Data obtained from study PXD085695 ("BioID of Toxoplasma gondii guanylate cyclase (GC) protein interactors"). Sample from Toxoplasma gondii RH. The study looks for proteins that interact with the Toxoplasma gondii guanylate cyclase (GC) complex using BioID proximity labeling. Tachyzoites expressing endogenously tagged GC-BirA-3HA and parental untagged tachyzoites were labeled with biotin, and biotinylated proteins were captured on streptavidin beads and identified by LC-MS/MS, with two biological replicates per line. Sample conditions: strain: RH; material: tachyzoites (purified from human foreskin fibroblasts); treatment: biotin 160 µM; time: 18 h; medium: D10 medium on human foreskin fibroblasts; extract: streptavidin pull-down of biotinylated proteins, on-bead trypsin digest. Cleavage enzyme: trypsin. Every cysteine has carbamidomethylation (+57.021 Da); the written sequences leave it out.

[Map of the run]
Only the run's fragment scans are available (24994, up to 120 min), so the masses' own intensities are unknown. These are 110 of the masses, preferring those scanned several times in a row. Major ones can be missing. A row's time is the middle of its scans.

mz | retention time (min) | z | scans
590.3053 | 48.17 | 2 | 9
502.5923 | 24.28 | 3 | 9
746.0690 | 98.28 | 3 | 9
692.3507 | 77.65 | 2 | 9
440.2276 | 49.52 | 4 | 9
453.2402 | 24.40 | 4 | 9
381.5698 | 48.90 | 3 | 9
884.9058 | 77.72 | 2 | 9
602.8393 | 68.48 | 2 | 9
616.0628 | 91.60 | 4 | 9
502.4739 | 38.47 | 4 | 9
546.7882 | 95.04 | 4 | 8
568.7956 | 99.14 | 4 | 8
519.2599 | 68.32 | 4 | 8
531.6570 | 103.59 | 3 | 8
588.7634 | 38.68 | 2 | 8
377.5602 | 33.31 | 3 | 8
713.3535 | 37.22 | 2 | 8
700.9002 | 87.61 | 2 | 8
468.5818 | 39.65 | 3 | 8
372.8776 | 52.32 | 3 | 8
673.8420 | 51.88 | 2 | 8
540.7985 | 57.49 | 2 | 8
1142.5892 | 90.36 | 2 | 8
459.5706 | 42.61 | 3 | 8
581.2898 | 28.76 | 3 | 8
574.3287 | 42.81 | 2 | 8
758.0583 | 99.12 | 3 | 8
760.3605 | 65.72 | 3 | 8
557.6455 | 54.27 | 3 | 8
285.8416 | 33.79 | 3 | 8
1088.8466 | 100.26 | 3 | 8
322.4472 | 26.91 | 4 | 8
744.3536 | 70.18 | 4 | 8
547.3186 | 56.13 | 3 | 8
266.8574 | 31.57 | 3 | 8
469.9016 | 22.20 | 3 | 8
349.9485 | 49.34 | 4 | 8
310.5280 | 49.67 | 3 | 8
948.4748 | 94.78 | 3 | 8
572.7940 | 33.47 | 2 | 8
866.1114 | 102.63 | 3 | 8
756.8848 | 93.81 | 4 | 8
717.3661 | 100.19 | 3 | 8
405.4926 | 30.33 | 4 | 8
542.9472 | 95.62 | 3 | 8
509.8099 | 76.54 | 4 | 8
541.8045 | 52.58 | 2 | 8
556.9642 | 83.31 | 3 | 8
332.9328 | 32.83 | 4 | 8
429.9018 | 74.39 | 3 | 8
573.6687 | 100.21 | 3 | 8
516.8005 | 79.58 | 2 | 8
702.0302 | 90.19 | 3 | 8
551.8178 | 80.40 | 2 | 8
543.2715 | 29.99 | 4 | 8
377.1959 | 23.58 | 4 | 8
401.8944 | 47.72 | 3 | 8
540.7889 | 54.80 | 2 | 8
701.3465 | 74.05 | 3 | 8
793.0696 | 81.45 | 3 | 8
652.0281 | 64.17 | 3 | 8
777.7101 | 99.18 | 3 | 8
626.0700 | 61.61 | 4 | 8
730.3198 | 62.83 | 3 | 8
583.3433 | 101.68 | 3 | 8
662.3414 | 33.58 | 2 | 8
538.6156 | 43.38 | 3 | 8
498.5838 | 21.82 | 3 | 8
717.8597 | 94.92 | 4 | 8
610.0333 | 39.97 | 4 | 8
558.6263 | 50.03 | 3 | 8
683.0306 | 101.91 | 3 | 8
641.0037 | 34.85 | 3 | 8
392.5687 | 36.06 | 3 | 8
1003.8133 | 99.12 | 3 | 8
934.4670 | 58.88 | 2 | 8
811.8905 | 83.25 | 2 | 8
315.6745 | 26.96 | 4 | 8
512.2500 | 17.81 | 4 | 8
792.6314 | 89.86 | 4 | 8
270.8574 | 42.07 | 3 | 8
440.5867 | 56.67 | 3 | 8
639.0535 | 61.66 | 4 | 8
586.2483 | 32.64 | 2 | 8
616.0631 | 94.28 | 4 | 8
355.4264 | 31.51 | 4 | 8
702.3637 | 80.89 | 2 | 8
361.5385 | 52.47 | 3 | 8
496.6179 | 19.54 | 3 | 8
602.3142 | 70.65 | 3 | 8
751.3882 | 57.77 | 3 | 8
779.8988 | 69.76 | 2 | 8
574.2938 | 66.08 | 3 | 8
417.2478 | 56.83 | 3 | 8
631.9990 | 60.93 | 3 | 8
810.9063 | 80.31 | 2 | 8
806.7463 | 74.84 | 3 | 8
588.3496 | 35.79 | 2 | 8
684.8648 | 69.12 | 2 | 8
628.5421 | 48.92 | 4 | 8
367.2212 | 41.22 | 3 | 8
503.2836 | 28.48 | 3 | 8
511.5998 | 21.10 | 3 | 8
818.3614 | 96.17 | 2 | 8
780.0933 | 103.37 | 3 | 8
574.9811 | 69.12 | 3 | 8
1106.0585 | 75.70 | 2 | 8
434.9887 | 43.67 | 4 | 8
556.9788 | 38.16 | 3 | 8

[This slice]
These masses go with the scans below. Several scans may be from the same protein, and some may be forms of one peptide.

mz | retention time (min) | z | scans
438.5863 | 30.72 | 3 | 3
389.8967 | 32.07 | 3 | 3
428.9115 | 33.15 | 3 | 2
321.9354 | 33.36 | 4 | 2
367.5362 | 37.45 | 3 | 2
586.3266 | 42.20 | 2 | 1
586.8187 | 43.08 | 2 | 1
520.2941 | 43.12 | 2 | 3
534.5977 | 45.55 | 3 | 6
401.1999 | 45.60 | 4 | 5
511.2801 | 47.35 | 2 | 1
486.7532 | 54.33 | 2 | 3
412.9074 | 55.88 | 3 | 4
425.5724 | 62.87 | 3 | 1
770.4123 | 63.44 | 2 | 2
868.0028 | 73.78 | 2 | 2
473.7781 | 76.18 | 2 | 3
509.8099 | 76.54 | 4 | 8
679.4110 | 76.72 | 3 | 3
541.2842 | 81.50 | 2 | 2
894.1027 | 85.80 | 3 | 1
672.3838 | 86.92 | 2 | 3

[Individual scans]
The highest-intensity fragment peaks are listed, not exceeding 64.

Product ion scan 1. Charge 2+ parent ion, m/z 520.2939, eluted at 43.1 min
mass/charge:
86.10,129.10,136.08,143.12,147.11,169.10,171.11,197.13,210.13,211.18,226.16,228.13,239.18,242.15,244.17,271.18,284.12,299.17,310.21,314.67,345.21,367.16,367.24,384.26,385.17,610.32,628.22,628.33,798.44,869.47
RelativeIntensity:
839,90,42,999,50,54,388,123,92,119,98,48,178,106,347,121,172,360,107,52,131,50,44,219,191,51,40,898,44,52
ID: GLAGIPADTPK
Probability: 0.99
Source protein: 60S ribosomal protein L13 (TGVEG_263050, A0A125YII2)
Peaks accounted for: 86.10 Imm-L/I | 129.10 y1-H2O | 143.12 a2 | 147.11 y1 | 169.10 PA internal | 171.11 b2 | 226.16 y2-H2O | 242.15 b3 | 244.17 y2 | 271.18 a4 | 284.12 PAD internal | 299.17 b4 | 314.67 y6^2 | 345.21 y3 | 385.17 PADT internal | 610.32 y6-H2O | 628.33 y6 | 798.44 y8 | 869.47 y9

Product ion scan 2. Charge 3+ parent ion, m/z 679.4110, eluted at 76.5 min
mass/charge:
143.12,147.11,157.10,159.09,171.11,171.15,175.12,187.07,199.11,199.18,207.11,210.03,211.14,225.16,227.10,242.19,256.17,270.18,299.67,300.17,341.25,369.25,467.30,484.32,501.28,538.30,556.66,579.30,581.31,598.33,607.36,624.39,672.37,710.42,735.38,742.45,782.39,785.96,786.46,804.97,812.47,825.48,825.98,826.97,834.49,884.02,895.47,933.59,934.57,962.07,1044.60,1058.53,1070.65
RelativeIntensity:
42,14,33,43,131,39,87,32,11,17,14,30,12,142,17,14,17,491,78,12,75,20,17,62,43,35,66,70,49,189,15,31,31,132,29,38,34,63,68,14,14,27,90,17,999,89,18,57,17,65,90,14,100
ID: LGVVPSGLLRPIVHPPTQR
Probability: 0.99
Source protein: 60S ribosomal protein L13 (TGVEG_263050, A0A125YII2)
Peaks accounted for: 143.12 a2 | 157.10 GV internal | 171.11 b2 | 175.12 y1 | 199.11 PT internal | 211.14 PI internal | 242.19 a3 | 256.17 GVV internal | 270.18 b3 | 299.67 y5^2 | 341.25 a4 | 369.25 b4 | 501.28 y4 | 581.31 y5-NH3 | 598.33 y5 | 624.39 PSGLLR internal | 735.38 y6 | 742.45 y13^2 | 785.96 y14^2 | 786.46 y14^2 isotope | 825.48 y15-H2O^2 | 825.98 y15-NH3^2 | 834.49 y15^2 | 884.02 y16^2 | 962.07 y18^2 | 1044.60 y9

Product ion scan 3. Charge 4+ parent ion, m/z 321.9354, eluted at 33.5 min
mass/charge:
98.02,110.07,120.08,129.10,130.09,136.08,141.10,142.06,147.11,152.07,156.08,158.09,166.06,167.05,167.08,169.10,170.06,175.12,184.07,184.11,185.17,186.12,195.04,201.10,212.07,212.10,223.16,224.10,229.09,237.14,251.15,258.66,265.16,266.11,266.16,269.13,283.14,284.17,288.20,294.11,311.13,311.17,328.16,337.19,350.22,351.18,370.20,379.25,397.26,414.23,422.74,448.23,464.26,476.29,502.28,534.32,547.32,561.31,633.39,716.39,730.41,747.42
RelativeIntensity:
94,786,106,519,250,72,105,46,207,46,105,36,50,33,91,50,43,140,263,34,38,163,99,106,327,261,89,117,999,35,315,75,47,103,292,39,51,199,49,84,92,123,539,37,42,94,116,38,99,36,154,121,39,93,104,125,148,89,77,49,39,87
ID: NNVLPNVHLHK
Probability: 0.99
Source protein: 60S ribosomal protein L13 (TGVEG_263050, A0A125YII2)
Peaks accounted for: 110.07 Imm-H | 129.10 y1-H2O | 130.09 y1-NH3 | 147.11 y1 | 184.11 PN-CO internal | 201.10 a2 | 212.07 b2-NH3 | 212.10 PN internal | 223.16 HL-CO internal | 229.09 b2 | 237.14 VH internal | 251.15 HL internal | 266.16 y2-H2O | 284.17 y2 | 311.13 b3-NH3 | 311.17 PNV internal | 328.16 b3 | 350.22 VHL internal | 351.18 NVH internal | 379.25 y3-H2O | 397.26 y3 | 414.23 y7-NH3^2 | 422.74 y7^2 | 448.23 PNVH internal | 464.26 NVHL internal | 534.32 y4 | 561.31 PNVHL internal | 633.39 y5 | 747.42 y6

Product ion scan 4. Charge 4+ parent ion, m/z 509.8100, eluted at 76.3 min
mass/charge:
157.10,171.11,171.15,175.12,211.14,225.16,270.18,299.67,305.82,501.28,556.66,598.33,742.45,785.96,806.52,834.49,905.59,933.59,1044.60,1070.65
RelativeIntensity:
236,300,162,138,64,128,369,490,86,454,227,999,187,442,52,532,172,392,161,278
Same neutral mass as scan 2, at another charge and at about the same time. Shared peaks include scan 2's y1, y4, y5, y5^2, y9, y13^2, y14^2 and y15^2.
ID: LGVVPSGLLRPIVHPPTQR
Probability: 0.99
Source protein: 60S ribosomal protein L13 (TGVEG_263050, A0A125YII2)
Peaks accounted for: 157.10 GV internal | 171.11 b2 | 175.12 y1 | 211.14 PI internal | 270.18 b3 | 299.67 y5^2 | 501.28 y4 | 556.66 y15^3 | 598.33 y5 | 742.45 y13^2 | 785.96 y14^2 | 834.49 y15^2 | 1044.60 y9

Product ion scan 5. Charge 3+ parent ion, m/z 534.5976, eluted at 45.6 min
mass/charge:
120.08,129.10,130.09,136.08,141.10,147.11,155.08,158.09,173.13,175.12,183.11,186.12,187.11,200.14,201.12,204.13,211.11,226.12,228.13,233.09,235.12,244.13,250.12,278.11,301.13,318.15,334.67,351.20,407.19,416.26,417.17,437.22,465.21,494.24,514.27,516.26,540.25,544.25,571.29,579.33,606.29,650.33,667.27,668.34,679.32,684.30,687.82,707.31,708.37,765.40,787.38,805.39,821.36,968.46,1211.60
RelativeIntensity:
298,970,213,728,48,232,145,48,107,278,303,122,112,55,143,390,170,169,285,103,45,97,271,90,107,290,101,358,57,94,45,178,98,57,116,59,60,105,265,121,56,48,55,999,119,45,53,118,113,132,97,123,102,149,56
ID: INYDKYHPGYFGK
Probability: 0.99
Source protein: Ribosomal protein L22, putative (BN1205_094570, B9PJR5)
Peaks accounted for: 120.08 Imm-F | 129.10 y1-H2O | 130.09 y1-NH3 | 136.08 Imm-Y | 147.11 y1 | 155.08 PG internal | 186.12 y2-H2O | 187.11 y2-NH3 | 200.14 a2 | 204.13 y2 | 211.11 b2-NH3 | 228.13 b2 | 235.12 HP internal | 244.13 DK internal | 250.12 NY-CO internal | 278.11 NY internal | 301.13 YH internal | 318.15 PGY internal | 334.67 y6^2 | 351.20 y3 | 407.19 YDK internal | 465.21 PGYF internal | 514.27 y4 | 516.26 b8^2 | 544.25 DKYH internal | 571.29 y5 | 606.29 y10^2 | 668.34 y6 | 679.32 y11-NH3^2 | 687.82 y11^2 | 805.39 y7 | 968.46 y8 | 1211.60 y10

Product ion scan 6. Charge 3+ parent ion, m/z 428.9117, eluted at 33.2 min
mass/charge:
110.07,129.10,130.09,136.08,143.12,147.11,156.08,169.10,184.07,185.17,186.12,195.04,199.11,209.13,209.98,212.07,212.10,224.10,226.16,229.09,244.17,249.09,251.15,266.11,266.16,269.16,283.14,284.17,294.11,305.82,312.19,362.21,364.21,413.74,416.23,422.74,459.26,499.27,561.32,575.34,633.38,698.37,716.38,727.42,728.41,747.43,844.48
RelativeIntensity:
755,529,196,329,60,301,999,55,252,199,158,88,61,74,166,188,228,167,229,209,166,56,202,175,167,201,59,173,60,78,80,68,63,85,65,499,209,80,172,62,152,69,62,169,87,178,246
The same neutral mass as scan 3, at another charge and at about the same time. Recurring here: that scan's b2, y1, y2, y5, y6 and y7^2.
ID: NNVLPNVHLHK
Probability: 0.99
Source protein: 60S ribosomal protein L13 (TGVEG_263050, A0A125YII2)
Peaks accounted for: 110.07 Imm-H | 129.10 y1-H2O | 130.09 y1-NH3 | 147.11 y1 | 212.07 b2-NH3 | 229.09 b2 | 266.16 y2-H2O | 284.17 y2 | 422.74 y7^2 | 561.32 PNVHL internal | 633.38 y5 | 698.37 PNVHLH internal | 747.43 y6 | 844.48 y7

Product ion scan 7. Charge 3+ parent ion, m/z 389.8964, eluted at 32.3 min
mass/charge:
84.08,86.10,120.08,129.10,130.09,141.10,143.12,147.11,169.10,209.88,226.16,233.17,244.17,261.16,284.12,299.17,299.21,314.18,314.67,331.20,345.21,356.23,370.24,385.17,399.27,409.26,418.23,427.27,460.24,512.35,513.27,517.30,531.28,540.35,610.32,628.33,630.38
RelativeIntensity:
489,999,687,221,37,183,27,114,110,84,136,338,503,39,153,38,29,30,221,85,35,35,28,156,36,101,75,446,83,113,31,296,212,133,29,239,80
Relative to scan 1, the neutral mass is about 128.09 Da heavier. Recurring here: that scan's y1, y2, y3, y6 and y6^2. Moved by the same mass: that scan's b2 to 299.21 (b3 here), b3 to 370.24 (b4 here), b4 to 427.27 (b5 here).
ID: KGLAGIPADTPK
Probability: 0.99
Source protein: 60S ribosomal protein L13 (TGVEG_263050, A0A125YII2)
Peaks accounted for: 84.08 Imm-K-NH3 | 86.10 Imm-L/I | 129.10 y1-H2O | 130.09 y1-NH3 | 141.10 b3-H2O^2 | 147.11 y1 | 169.10 b2-NH3 | 226.16 y2-H2O | 244.17 y2 | 284.12 PAD internal | 299.17 GLAG internal | 299.21 b3 | 314.67 y6^2 | 345.21 y3 | 370.24 b4 | 385.17 PADT internal | 399.27 a5 | 409.26 b5-H2O | 427.27 b5 | 460.24 y4 | 512.35 a6 | 513.27 y5-H2O | 531.28 y5 | 540.35 b6 | 610.32 y6-H2O | 628.33 y6

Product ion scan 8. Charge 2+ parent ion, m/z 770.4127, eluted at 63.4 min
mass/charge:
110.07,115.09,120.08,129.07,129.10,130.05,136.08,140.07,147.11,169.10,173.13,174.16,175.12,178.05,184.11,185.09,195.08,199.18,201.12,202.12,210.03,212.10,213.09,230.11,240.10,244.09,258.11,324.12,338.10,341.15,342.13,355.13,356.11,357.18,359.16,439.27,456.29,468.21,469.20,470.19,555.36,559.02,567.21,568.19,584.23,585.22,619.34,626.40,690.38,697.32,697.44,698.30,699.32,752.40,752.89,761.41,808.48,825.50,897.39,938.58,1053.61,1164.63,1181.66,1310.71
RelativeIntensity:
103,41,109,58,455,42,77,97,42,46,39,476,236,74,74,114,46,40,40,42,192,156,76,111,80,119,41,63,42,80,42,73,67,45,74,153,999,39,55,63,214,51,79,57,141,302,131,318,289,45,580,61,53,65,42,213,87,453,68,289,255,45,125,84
ID: QTEQDLQAAVPALR
Probability: 0.99
Source protein: 3-ketoacyl-CoA reductase, putative (BN1205_019350, V4ZM35)
Peaks accounted for: 169.10 PA internal | 175.12 y1 | 202.12 a2 | 212.10 b2-H2O | 213.09 b2-NH3 | 230.11 b2 | 240.10 EQ-H2O internal | 244.09 QD internal | 258.11 EQ internal | 341.15 b3-H2O | 342.13 b3-NH3 | 357.18 QDL internal | 359.16 b3 | 439.27 y4-NH3 | 456.29 y4 | 469.20 b4-H2O | 470.19 b4-NH3 | 555.36 y5 | 584.23 b5-H2O | 585.22 b5-NH3 | 626.40 y6 | 697.32 b6-H2O | 697.44 y7 | 698.30 b6-NH3 | 761.41 prec-H2O^2 | 825.50 y8 | 897.39 b8-NH3 | 938.58 y9 | 1053.61 y10 | 1164.63 y11-NH3 | 1181.66 y11 | 1310.71 y12

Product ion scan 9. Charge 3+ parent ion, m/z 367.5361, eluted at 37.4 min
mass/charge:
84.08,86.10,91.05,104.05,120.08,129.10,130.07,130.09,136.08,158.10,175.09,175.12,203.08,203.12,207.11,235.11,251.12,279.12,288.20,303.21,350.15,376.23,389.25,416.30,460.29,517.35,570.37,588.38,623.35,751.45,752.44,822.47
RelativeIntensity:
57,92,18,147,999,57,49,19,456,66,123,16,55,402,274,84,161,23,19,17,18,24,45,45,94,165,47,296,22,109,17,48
ID: FMAYATLRK
Probability: 0.99
Source protein: 60S ribosomal protein L13 (TGVEG_263050, A0A125YII2)
Peaks accounted for: 84.08 Imm-K-NH3 | 86.10 Imm-L/I | 104.05 Imm-M | 120.08 Imm-F | 129.10 y1-H2O | 130.09 y1-NH3 | 136.08 Imm-Y | 175.09 MA-CO internal | 203.08 MA internal | 207.11 AY-CO internal | 235.11 AY internal | 251.12 a2 | 279.12 b2 | 303.21 y2 | 350.15 b3 | 376.23 y6^2 | 416.30 y3 | 517.35 y4 | 570.37 y5-H2O | 588.38 y5 | 751.45 y6

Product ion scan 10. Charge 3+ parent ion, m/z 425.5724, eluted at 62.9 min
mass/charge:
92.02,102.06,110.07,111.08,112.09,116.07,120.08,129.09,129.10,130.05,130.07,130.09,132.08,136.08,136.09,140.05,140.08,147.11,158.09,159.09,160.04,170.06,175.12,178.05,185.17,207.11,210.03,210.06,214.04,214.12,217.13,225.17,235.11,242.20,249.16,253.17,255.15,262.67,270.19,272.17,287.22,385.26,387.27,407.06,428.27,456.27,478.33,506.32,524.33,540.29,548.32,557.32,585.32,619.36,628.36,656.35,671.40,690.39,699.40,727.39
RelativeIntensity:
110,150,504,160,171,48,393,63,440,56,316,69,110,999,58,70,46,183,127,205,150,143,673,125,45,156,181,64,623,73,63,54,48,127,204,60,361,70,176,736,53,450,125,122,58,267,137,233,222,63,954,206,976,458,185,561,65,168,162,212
ID: RIWEAAYLPR
Probability: 0.99
Source protein: 3-ketoacyl-CoA reductase, putative (BN1205_019350, V4ZM35)
Peaks accounted for: 102.06 Imm-E | 112.09 Imm-R-NH3 | 136.08 Imm-Y | 158.09 y1-NH3 | 159.09 Imm-W | 175.12 y1 | 207.11 AY-CO internal | 235.11 AY internal | 242.20 a2 | 253.17 b2-NH3 | 255.15 y2-NH3 | 270.19 b2 | 272.17 y2 | 385.26 y3 | 428.27 a3 | 456.27 b3 | 548.32 y4 | 557.32 a4 | 585.32 b4 | 619.36 y5 | 628.36 a5 | 656.35 b5 | 690.39 y6 | 699.40 a6 | 727.39 b6

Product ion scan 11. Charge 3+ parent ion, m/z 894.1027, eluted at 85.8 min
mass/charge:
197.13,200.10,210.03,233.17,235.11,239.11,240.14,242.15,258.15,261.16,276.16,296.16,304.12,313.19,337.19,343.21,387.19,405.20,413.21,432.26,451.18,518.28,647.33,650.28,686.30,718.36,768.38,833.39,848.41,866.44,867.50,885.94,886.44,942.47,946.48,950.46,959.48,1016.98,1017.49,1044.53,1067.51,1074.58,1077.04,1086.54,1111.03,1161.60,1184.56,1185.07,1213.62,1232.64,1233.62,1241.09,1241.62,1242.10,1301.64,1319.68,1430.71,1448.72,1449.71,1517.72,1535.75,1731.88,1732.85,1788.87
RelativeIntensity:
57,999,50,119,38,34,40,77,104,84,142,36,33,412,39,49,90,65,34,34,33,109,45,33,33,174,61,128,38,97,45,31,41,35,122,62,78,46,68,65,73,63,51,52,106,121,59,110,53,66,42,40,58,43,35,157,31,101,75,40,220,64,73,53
ID: AQLFSTDEGPVSESASKLDAELEEK
Probability: 0.99
Source protein: Rhoptry protein ROP12 (BN1205_045220, B9QFH2)
Peaks accounted for: 197.13 PV internal | 200.10 b2 | 233.17 LF-CO internal | 235.11 FS internal | 242.15 QL internal | 258.15 y2-H2O | 261.16 LF internal | 276.16 y2 | 296.16 b3-NH3 | 304.12 STD internal | 313.19 b3 | 387.19 y3-H2O | 405.20 y3 | 413.21 PVSE internal | 518.28 y4 | 647.33 y5 | 718.36 y6 | 768.38 y14^2 | 833.39 y7 | 866.44 y16^2 | 885.94 y17-H2O^2 | 886.44 y17-NH3^2 | 946.48 y8 | 950.46 y18-H2O^2 | 959.48 y18^2 | 1016.98 y19^2 | 1017.49 b20^2 | 1067.51 y20^2 | 1074.58 y9 | 1111.03 y21^2 | 1161.60 y10 | 1184.56 y22^2 | 1185.07 y22^2 isotope | 1232.64 y11 | 1241.09 y23^2 | 1319.68 y12 | 1430.71 y13-H2O | 1448.72 y13 | 1517.72 y14-H2O | 1535.75 y14 | 1731.88 y16

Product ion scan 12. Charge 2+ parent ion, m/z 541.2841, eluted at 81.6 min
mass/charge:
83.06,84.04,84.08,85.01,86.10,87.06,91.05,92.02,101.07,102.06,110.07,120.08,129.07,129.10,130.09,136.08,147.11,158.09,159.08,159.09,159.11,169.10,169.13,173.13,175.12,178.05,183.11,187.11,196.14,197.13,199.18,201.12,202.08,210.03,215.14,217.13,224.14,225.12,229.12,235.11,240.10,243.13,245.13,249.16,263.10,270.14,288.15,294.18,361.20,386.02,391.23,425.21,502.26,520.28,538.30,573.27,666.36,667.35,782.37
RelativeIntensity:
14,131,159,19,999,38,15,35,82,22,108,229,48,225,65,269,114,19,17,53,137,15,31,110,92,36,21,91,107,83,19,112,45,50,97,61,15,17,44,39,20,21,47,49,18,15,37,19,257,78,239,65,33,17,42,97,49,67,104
ID: VSIDFEPFK
Probability: 0.99
Source protein: Eukaryotic peptide chain release factor subunit 1 (TGVEG_304710, V4YYZ4)
Peaks accounted for: 84.04 Imm-E-H2O | 84.08 Imm-K-NH3 | 86.10 Imm-L/I | 102.06 Imm-E | 120.08 Imm-F | 129.10 y1-H2O | 130.09 y1-NH3 | 147.11 y1 | 159.11 a2 | 169.10 b2-H2O | 173.13 SI-CO internal | 183.11 SI-H2O internal | 187.11 b2 | 201.12 SI internal | 217.13 PF-CO internal | 229.12 ID internal | 235.11 DF-CO internal | 245.13 PF internal | 263.10 DF internal | 294.18 y2 | 391.23 y3 | 520.28 y4 | 667.35 y5 | 782.37 y6

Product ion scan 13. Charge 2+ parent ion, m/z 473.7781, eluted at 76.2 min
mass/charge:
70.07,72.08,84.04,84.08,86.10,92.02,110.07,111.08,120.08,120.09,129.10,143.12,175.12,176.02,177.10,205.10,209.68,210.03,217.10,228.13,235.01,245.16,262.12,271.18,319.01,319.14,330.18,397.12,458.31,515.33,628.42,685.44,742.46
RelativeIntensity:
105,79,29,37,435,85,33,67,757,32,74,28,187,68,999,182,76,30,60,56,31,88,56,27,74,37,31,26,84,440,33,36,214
ID: GFGGLGGILR
Probability: 0.90
Alternatives: GFGGIGGILR, probability 0.10
These differ only by I and L, which have the same mass.
Source protein: Eukaryotic peptide chain release factor subunit 1 (TGVEG_304710, V4YYZ4)
Fragments explained for the first candidate: 86.10 Imm-L/I | 120.08 Imm-F | 175.12 y1 | 177.10 a2 | 205.10 b2 | 228.13 GGL internal | 262.12 b3 | 271.18 y2-NH3 | 319.14 b4 | 458.31 y4 | 515.33 y5 | 628.42 y6 | 685.44 y7 | 742.46 y8

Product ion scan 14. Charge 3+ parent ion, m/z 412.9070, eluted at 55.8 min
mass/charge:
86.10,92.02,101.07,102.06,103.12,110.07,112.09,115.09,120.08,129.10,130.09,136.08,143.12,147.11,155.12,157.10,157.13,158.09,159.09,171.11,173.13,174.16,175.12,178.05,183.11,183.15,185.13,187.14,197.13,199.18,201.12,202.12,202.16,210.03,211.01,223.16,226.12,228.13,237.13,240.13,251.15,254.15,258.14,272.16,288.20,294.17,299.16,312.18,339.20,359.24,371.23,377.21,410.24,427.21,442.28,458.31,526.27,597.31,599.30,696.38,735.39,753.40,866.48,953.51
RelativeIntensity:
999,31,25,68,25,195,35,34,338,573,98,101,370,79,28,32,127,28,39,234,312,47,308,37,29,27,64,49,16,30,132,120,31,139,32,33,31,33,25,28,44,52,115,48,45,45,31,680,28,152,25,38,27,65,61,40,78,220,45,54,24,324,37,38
ID: VALSIGVAVDHR
Probability: 0.99
Source protein: 60S ribosomal protein L13 (TGVEG_263050, A0A125YII2)
Peaks accounted for: 86.10 Imm-L/I | 110.07 Imm-H | 112.09 Imm-R-NH3 | 129.10 GV-CO internal | 143.12 a2 | 157.10 GV internal | 157.13 AL-CO internal | 158.09 y1-NH3 | 171.11 b2 | 173.13 LS-CO internal | 175.12 y1 | 183.11 LS-H2O internal | 185.13 AL internal | 201.12 LS internal | 228.13 GVA internal | 240.13 SIG-H2O internal | 254.15 ALS-H2O internal | 258.14 SIG internal | 272.16 ALS internal | 294.17 y2-H2O | 299.16 y5^2 | 312.18 y2 | 371.23 b4 | 377.21 y7^2 | 427.21 y3 | 526.27 y4 | 597.31 y5 | 696.38 y6 | 735.39 y7-H2O | 753.40 y7 | 953.51 y9

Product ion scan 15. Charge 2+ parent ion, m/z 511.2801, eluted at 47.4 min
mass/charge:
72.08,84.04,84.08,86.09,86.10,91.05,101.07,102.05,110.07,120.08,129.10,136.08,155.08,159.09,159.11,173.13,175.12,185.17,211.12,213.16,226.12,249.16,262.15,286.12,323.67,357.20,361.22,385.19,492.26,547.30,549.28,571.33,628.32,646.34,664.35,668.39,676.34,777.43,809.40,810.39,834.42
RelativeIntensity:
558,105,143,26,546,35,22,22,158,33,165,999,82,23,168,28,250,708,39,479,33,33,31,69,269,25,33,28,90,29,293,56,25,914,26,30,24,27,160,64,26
ID: VLYPGMVSR
Probability: 0.99
Source protein: 3-ketoacyl-CoA reductase, putative (BN1205_019350, V4ZM35)
Peaks accounted for: 72.08 Imm-V | 86.10 Imm-L/I | 136.08 Imm-Y | 155.08 PG internal | 175.12 y1 | 185.17 a2 | 213.16 b2 | 262.15 y2 | 286.12 PGM internal | 323.67 y6^2 | 361.22 y3 | 385.19 PGMV internal | 492.26 y4 | 549.28 y5 | 628.32 y6-H2O | 646.34 y6 | 809.40 y7

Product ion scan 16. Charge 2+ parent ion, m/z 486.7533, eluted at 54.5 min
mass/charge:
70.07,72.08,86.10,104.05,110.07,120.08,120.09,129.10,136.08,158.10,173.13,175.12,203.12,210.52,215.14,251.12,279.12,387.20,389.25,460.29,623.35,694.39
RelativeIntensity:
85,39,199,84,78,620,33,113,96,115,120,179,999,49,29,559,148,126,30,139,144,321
Against scan 9, this peptide measures about 128.09 Da lighter. The peaks in common include scan 9's b2. Shifted by that mass: that scan's y2 to 175.12 (y1 here), y4 to 389.25 (y3 here), y5 to 460.29 (y4 here), y6 to 623.35 (y5 here).
ID: FMAYATLR
Probability: 0.99
Source protein: 60S ribosomal protein L13 (TGVEG_263050, A0A125YII2)
Peaks accounted for: 86.10 Imm-L/I | 104.05 Imm-M | 120.08 Imm-F | 136.08 Imm-Y | 175.12 y1 | 215.14 TL internal | 251.12 a2 | 279.12 b2 | 389.25 y3 | 460.29 y4 | 623.35 y5 | 694.39 y6

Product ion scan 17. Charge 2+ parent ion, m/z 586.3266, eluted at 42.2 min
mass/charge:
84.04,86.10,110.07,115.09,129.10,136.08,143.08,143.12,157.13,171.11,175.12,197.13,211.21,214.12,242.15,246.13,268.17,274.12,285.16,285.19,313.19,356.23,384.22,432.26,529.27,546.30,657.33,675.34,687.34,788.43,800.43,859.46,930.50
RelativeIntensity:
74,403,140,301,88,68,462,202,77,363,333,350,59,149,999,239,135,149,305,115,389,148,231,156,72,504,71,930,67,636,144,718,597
ID: AAVAAIENGSLR
Probability: 0.99
Source protein: 3-ketoacyl-CoA reductase, putative (BN1205_019350, V4ZM35)
Peaks accounted for: 84.04 Imm-E-H2O | 86.10 Imm-L/I | 115.09 a2 | 143.08 b2 | 143.12 AV-CO internal | 171.11 AV internal | 175.12 y1 | 242.15 b3 | 285.19 a4 | 313.19 b4 | 356.23 a5 | 384.22 b5 | 432.26 y4 | 529.27 y5-NH3 | 546.30 y5 | 657.33 y6-H2O | 675.34 y6 | 788.43 y7 | 859.46 y8 | 930.50 y9

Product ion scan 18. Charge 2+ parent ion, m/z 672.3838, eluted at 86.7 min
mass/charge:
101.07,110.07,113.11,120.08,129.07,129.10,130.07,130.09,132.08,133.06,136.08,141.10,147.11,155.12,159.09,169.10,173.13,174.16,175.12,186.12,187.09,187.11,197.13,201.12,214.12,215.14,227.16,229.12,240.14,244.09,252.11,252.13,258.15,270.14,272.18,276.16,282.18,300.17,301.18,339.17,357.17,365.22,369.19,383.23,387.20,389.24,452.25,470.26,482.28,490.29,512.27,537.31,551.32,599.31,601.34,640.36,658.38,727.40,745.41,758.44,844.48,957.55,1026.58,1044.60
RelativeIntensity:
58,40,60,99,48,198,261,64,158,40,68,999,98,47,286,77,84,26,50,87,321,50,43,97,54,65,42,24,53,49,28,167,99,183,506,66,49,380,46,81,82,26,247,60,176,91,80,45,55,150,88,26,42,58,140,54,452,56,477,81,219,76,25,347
ID: LWSLVSPATLEK
Probability: 0.99
Source protein: Ribosomal protein L22, putative (BN1205_094570, B9PJR5)
Peaks accounted for: 129.10 y1-H2O | 130.09 y1-NH3 | 141.10 PA-CO internal | 147.11 y1 | 159.09 Imm-W | 169.10 PA internal | 173.13 SL-CO internal | 187.11 VS internal | 197.13 TL-H2O internal | 201.12 SL internal | 215.14 TL internal | 252.13 PAT-H2O internal | 258.15 y2-H2O | 270.14 PAT internal | 272.18 a2 | 276.16 y2 | 300.17 b2 | 357.17 SPAT internal | 369.19 b3-H2O | 383.23 PATL internal | 387.20 b3 | 389.24 y3 | 482.28 b4-H2O | 490.29 y4 | 512.27 PATLE internal | 640.36 y6-H2O | 658.38 y6 | 727.40 y7-H2O | 745.41 y7 | 844.48 y8 | 1026.58 y10-H2O | 1044.60 y10

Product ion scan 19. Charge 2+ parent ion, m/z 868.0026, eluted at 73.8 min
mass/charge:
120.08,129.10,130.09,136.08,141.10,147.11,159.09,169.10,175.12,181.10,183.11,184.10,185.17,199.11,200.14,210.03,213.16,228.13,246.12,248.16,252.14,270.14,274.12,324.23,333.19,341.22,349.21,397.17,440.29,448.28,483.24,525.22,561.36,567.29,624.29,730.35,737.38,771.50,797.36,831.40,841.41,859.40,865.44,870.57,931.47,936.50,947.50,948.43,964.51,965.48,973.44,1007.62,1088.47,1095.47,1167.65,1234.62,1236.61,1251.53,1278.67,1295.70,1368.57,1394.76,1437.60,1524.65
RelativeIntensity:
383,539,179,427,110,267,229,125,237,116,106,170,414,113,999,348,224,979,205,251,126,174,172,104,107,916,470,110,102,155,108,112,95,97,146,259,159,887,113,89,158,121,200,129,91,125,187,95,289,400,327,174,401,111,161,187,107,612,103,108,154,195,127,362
ID: NILVQCHVPLLVTTK
Probability: 0.99
Source protein: 3-ketoacyl-CoA reductase, putative (BN1205_019350, V4ZM35)
Peaks accounted for: 129.10 y1-H2O | 130.09 y1-NH3 | 147.11 y1 | 200.14 a2 | 228.13 b2 | 248.16 y2 | 324.23 PLL internal | 341.22 b3 | 349.21 y3 | 397.17 CHV internal | 440.29 b4 | 448.28 y4 | 525.22 VQCH internal | 561.36 y5 | 771.50 y7 | 865.44 b7 | 870.57 y8 | 964.51 b8 | 1007.62 y9 | 1167.65 y10 | 1295.70 y11
Likely interfering peptide: LVSWYDNEYAYSAR [z=2] - 175.12 y1 | 213.16 b2 | 333.19 y3 | 567.29 y5 | 730.35 y6 | 859.40 y7 | 973.44 y8 | 1088.47 y9 | 1251.53 y10 | 1437.60 y11 | 1524.65 y12

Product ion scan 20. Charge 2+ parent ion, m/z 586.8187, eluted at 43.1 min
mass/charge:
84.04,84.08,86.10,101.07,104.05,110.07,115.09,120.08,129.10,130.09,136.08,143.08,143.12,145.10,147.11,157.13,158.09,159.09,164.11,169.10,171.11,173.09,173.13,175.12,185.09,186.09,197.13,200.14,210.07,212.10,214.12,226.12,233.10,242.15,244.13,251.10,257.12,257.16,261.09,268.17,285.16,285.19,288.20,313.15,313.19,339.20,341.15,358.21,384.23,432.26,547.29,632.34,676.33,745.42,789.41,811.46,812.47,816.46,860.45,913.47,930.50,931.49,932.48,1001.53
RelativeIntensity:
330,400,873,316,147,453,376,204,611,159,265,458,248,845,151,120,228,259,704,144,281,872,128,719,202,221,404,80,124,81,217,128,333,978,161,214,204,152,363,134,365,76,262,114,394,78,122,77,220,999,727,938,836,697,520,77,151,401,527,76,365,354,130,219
Against scan 17, this peptide measures about 0.98 Da heavier. The peaks in common include that scan's b2, b3, b4, b5, y1 and y4. Moved by the same mass: scan 17's y5 to 547.29, y6 to 676.33, y7 to 789.41, y8 to 860.45, y9 to 931.49.
ID: AAVAAIEN[Deamidated]GSLR
Probability: 0.99
Source protein: 3-ketoacyl-CoA reductase, putative (BN1205_019350, V4ZM35)
Peaks accounted for: 84.04 Imm-E-H2O | 86.10 Imm-L/I | 115.09 a2 | 143.08 b2 | 158.09 y1-NH3 | 175.12 y1 | 242.15 b3 | 285.19 a4 | 288.20 y2 | 313.19 b4 | 358.21 y3-NH3 | 384.23 b5 | 432.26 y4 | 547.29 y5 | 676.33 y6 | 789.41 y7 | 860.45 y8 | 913.47 y9-H2O | 931.49 y9

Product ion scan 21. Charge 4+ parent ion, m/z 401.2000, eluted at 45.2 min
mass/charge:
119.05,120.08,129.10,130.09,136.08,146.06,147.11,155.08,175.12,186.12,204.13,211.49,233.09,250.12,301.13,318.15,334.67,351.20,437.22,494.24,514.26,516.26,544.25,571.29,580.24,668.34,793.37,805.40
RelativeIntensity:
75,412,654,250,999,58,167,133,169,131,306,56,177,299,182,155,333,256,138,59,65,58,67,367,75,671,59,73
Same neutral mass as scan 5, at another charge and at about the same time. Shared peaks include scan 5's y1, y2, y3, y4, y5, y6, y6^2 and y7.
ID: INYDKYHPGYFGK
Probability: 0.99
Source protein: Ribosomal protein L22, putative (BN1205_094570, B9PJR5)
Peaks accounted for: 120.08 Imm-F | 129.10 y1-H2O | 130.09 y1-NH3 | 136.08 Imm-Y | 147.11 y1 | 155.08 PG internal | 186.12 y2-H2O | 204.13 y2 | 301.13 YH internal | 318.15 PGY internal | 334.67 y6^2 | 351.20 y3 | 514.26 y4 | 516.26 b8^2 | 544.25 DKYH internal | 571.29 y5 | 668.34 y6 | 805.40 y7

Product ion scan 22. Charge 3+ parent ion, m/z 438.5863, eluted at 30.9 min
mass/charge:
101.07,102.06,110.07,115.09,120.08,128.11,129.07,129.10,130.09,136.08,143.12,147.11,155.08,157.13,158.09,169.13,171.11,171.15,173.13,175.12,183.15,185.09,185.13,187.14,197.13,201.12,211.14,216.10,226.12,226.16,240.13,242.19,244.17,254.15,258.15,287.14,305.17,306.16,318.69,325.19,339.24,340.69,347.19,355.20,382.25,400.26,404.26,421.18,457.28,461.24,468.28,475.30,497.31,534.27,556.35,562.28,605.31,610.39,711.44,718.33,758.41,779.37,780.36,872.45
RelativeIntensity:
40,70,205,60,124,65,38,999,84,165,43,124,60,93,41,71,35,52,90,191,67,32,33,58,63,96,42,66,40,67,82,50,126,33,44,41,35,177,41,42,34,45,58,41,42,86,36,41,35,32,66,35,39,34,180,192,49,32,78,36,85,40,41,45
ID: VTLKNPVTNAEK
Probability: 0.99
Source protein: Eukaryotic peptide chain release factor subunit 1 (TGVEG_304710, V4YYZ4)
Peaks accounted for: 102.06 Imm-E | 129.10 y1-H2O | 130.09 y1-NH3 | 147.11 y1 | 173.13 a2 | 201.12 b2 | 258.15 y2-H2O | 287.14 TNA internal | 318.69 b6-NH3^2 | 347.19 y3 | 457.28 TLKN internal | 461.24 y4 | 556.35 b5 | 562.28 y5 | 758.41 y7 | 872.45 y8
Likely interfering peptide: ATKVPLVAEKPLKEPK [z=4] - 244.17 y2 | 400.26 b4 | 497.31 b5 | 610.39 b6 | 711.44 y6

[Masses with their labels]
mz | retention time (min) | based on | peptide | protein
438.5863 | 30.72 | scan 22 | VTLKNPVTNAEK | Eukaryotic peptide chain release factor subunit 1 (V4YYZ4)
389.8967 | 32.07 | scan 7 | KGLAGIPADTPK | 60S ribosomal protein L13 (A0A125YII2)
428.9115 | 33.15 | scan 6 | NNVLPNVHLHK | 60S ribosomal protein L13 (A0A125YII2)
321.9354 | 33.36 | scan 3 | NNVLPNVHLHK | 60S ribosomal protein L13 (A0A125YII2)
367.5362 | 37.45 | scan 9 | FMAYATLRK | 60S ribosomal protein L13 (A0A125YII2)
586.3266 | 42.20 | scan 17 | AAVAAIENGSLR | 3-ketoacyl-CoA reductase, putative (V4ZM35)
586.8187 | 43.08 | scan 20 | AAVAAIEN[Deamidated]GSLR | 3-ketoacyl-CoA reductase, putative (V4ZM35)
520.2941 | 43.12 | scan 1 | GLAGIPADTPK | 60S ribosomal protein L13 (A0A125YII2)
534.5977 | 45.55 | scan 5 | INYDKYHPGYFGK | Ribosomal protein L22, putative (B9PJR5)
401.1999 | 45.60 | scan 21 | INYDKYHPGYFGK | Ribosomal protein L22, putative (B9PJR5)
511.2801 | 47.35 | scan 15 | VLYPGMVSR | 3-ketoacyl-CoA reductase, putative (V4ZM35)
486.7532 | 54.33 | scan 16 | FMAYATLR | 60S ribosomal protein L13 (A0A125YII2)
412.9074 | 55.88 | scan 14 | VALSIGVAVDHR | 60S ribosomal protein L13 (A0A125YII2)
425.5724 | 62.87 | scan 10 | RIWEAAYLPR | 3-ketoacyl-CoA reductase, putative (V4ZM35)
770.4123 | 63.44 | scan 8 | QTEQDLQAAVPALR | 3-ketoacyl-CoA reductase, putative (V4ZM35)
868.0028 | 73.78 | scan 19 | NILVQCHVPLLVTTK | 3-ketoacyl-CoA reductase, putative (V4ZM35)
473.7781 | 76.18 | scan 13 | GFGGLGGILR | Eukaryotic peptide chain release factor subunit 1 (V4YYZ4)
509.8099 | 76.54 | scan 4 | LGVVPSGLLRPIVHPPTQR | 60S ribosomal protein L13 (A0A125YII2)
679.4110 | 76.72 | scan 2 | LGVVPSGLLRPIVHPPTQR | 60S ribosomal protein L13 (A0A125YII2)
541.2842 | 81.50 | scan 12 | VSIDFEPFK | Eukaryotic peptide chain release factor subunit 1 (V4YYZ4)
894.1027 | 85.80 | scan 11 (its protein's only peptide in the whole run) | AQLFSTDEGPVSESASKLDAELEEK | Rhoptry protein ROP12 (B9QFH2) (rests on one peptide)
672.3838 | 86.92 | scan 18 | LWSLVSPATLEK | Ribosomal protein L22, putative (B9PJR5)

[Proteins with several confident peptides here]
- Scans 1, 2, 3, 4, 6, 7, 9, 14 and 16: 7 peptides of 60S ribosomal protein L13 (TGVEG_263050, A0A125YII2). These scans cover residues 148-158, 188-206, 231-242, 276-287 and 323-331 of its 355 residues.
- Scans 5, 18 and 21: 2 peptides of Ribosomal protein L22, putative (BN1205_094570, B9PJR5). These scans cover residues 43-55 and 78-89 of its 147 residues.
- Scans 8, 10, 15, 17, 19 and 20: 5 peptides of 3-ketoacyl-CoA reductase, putative (BN1205_019350, V4ZM35). These scans cover residues 103-116, 188-196, 242-256, 276-287 and 311-320 of its 342 residues.
- Scans 12, 13 and 22: 3 peptides of Eukaryotic peptide chain release factor subunit 1 (TGVEG_304710, V4YYZ4). These scans cover residues 493-501, 714-725 and 786-795 of its 814 residues.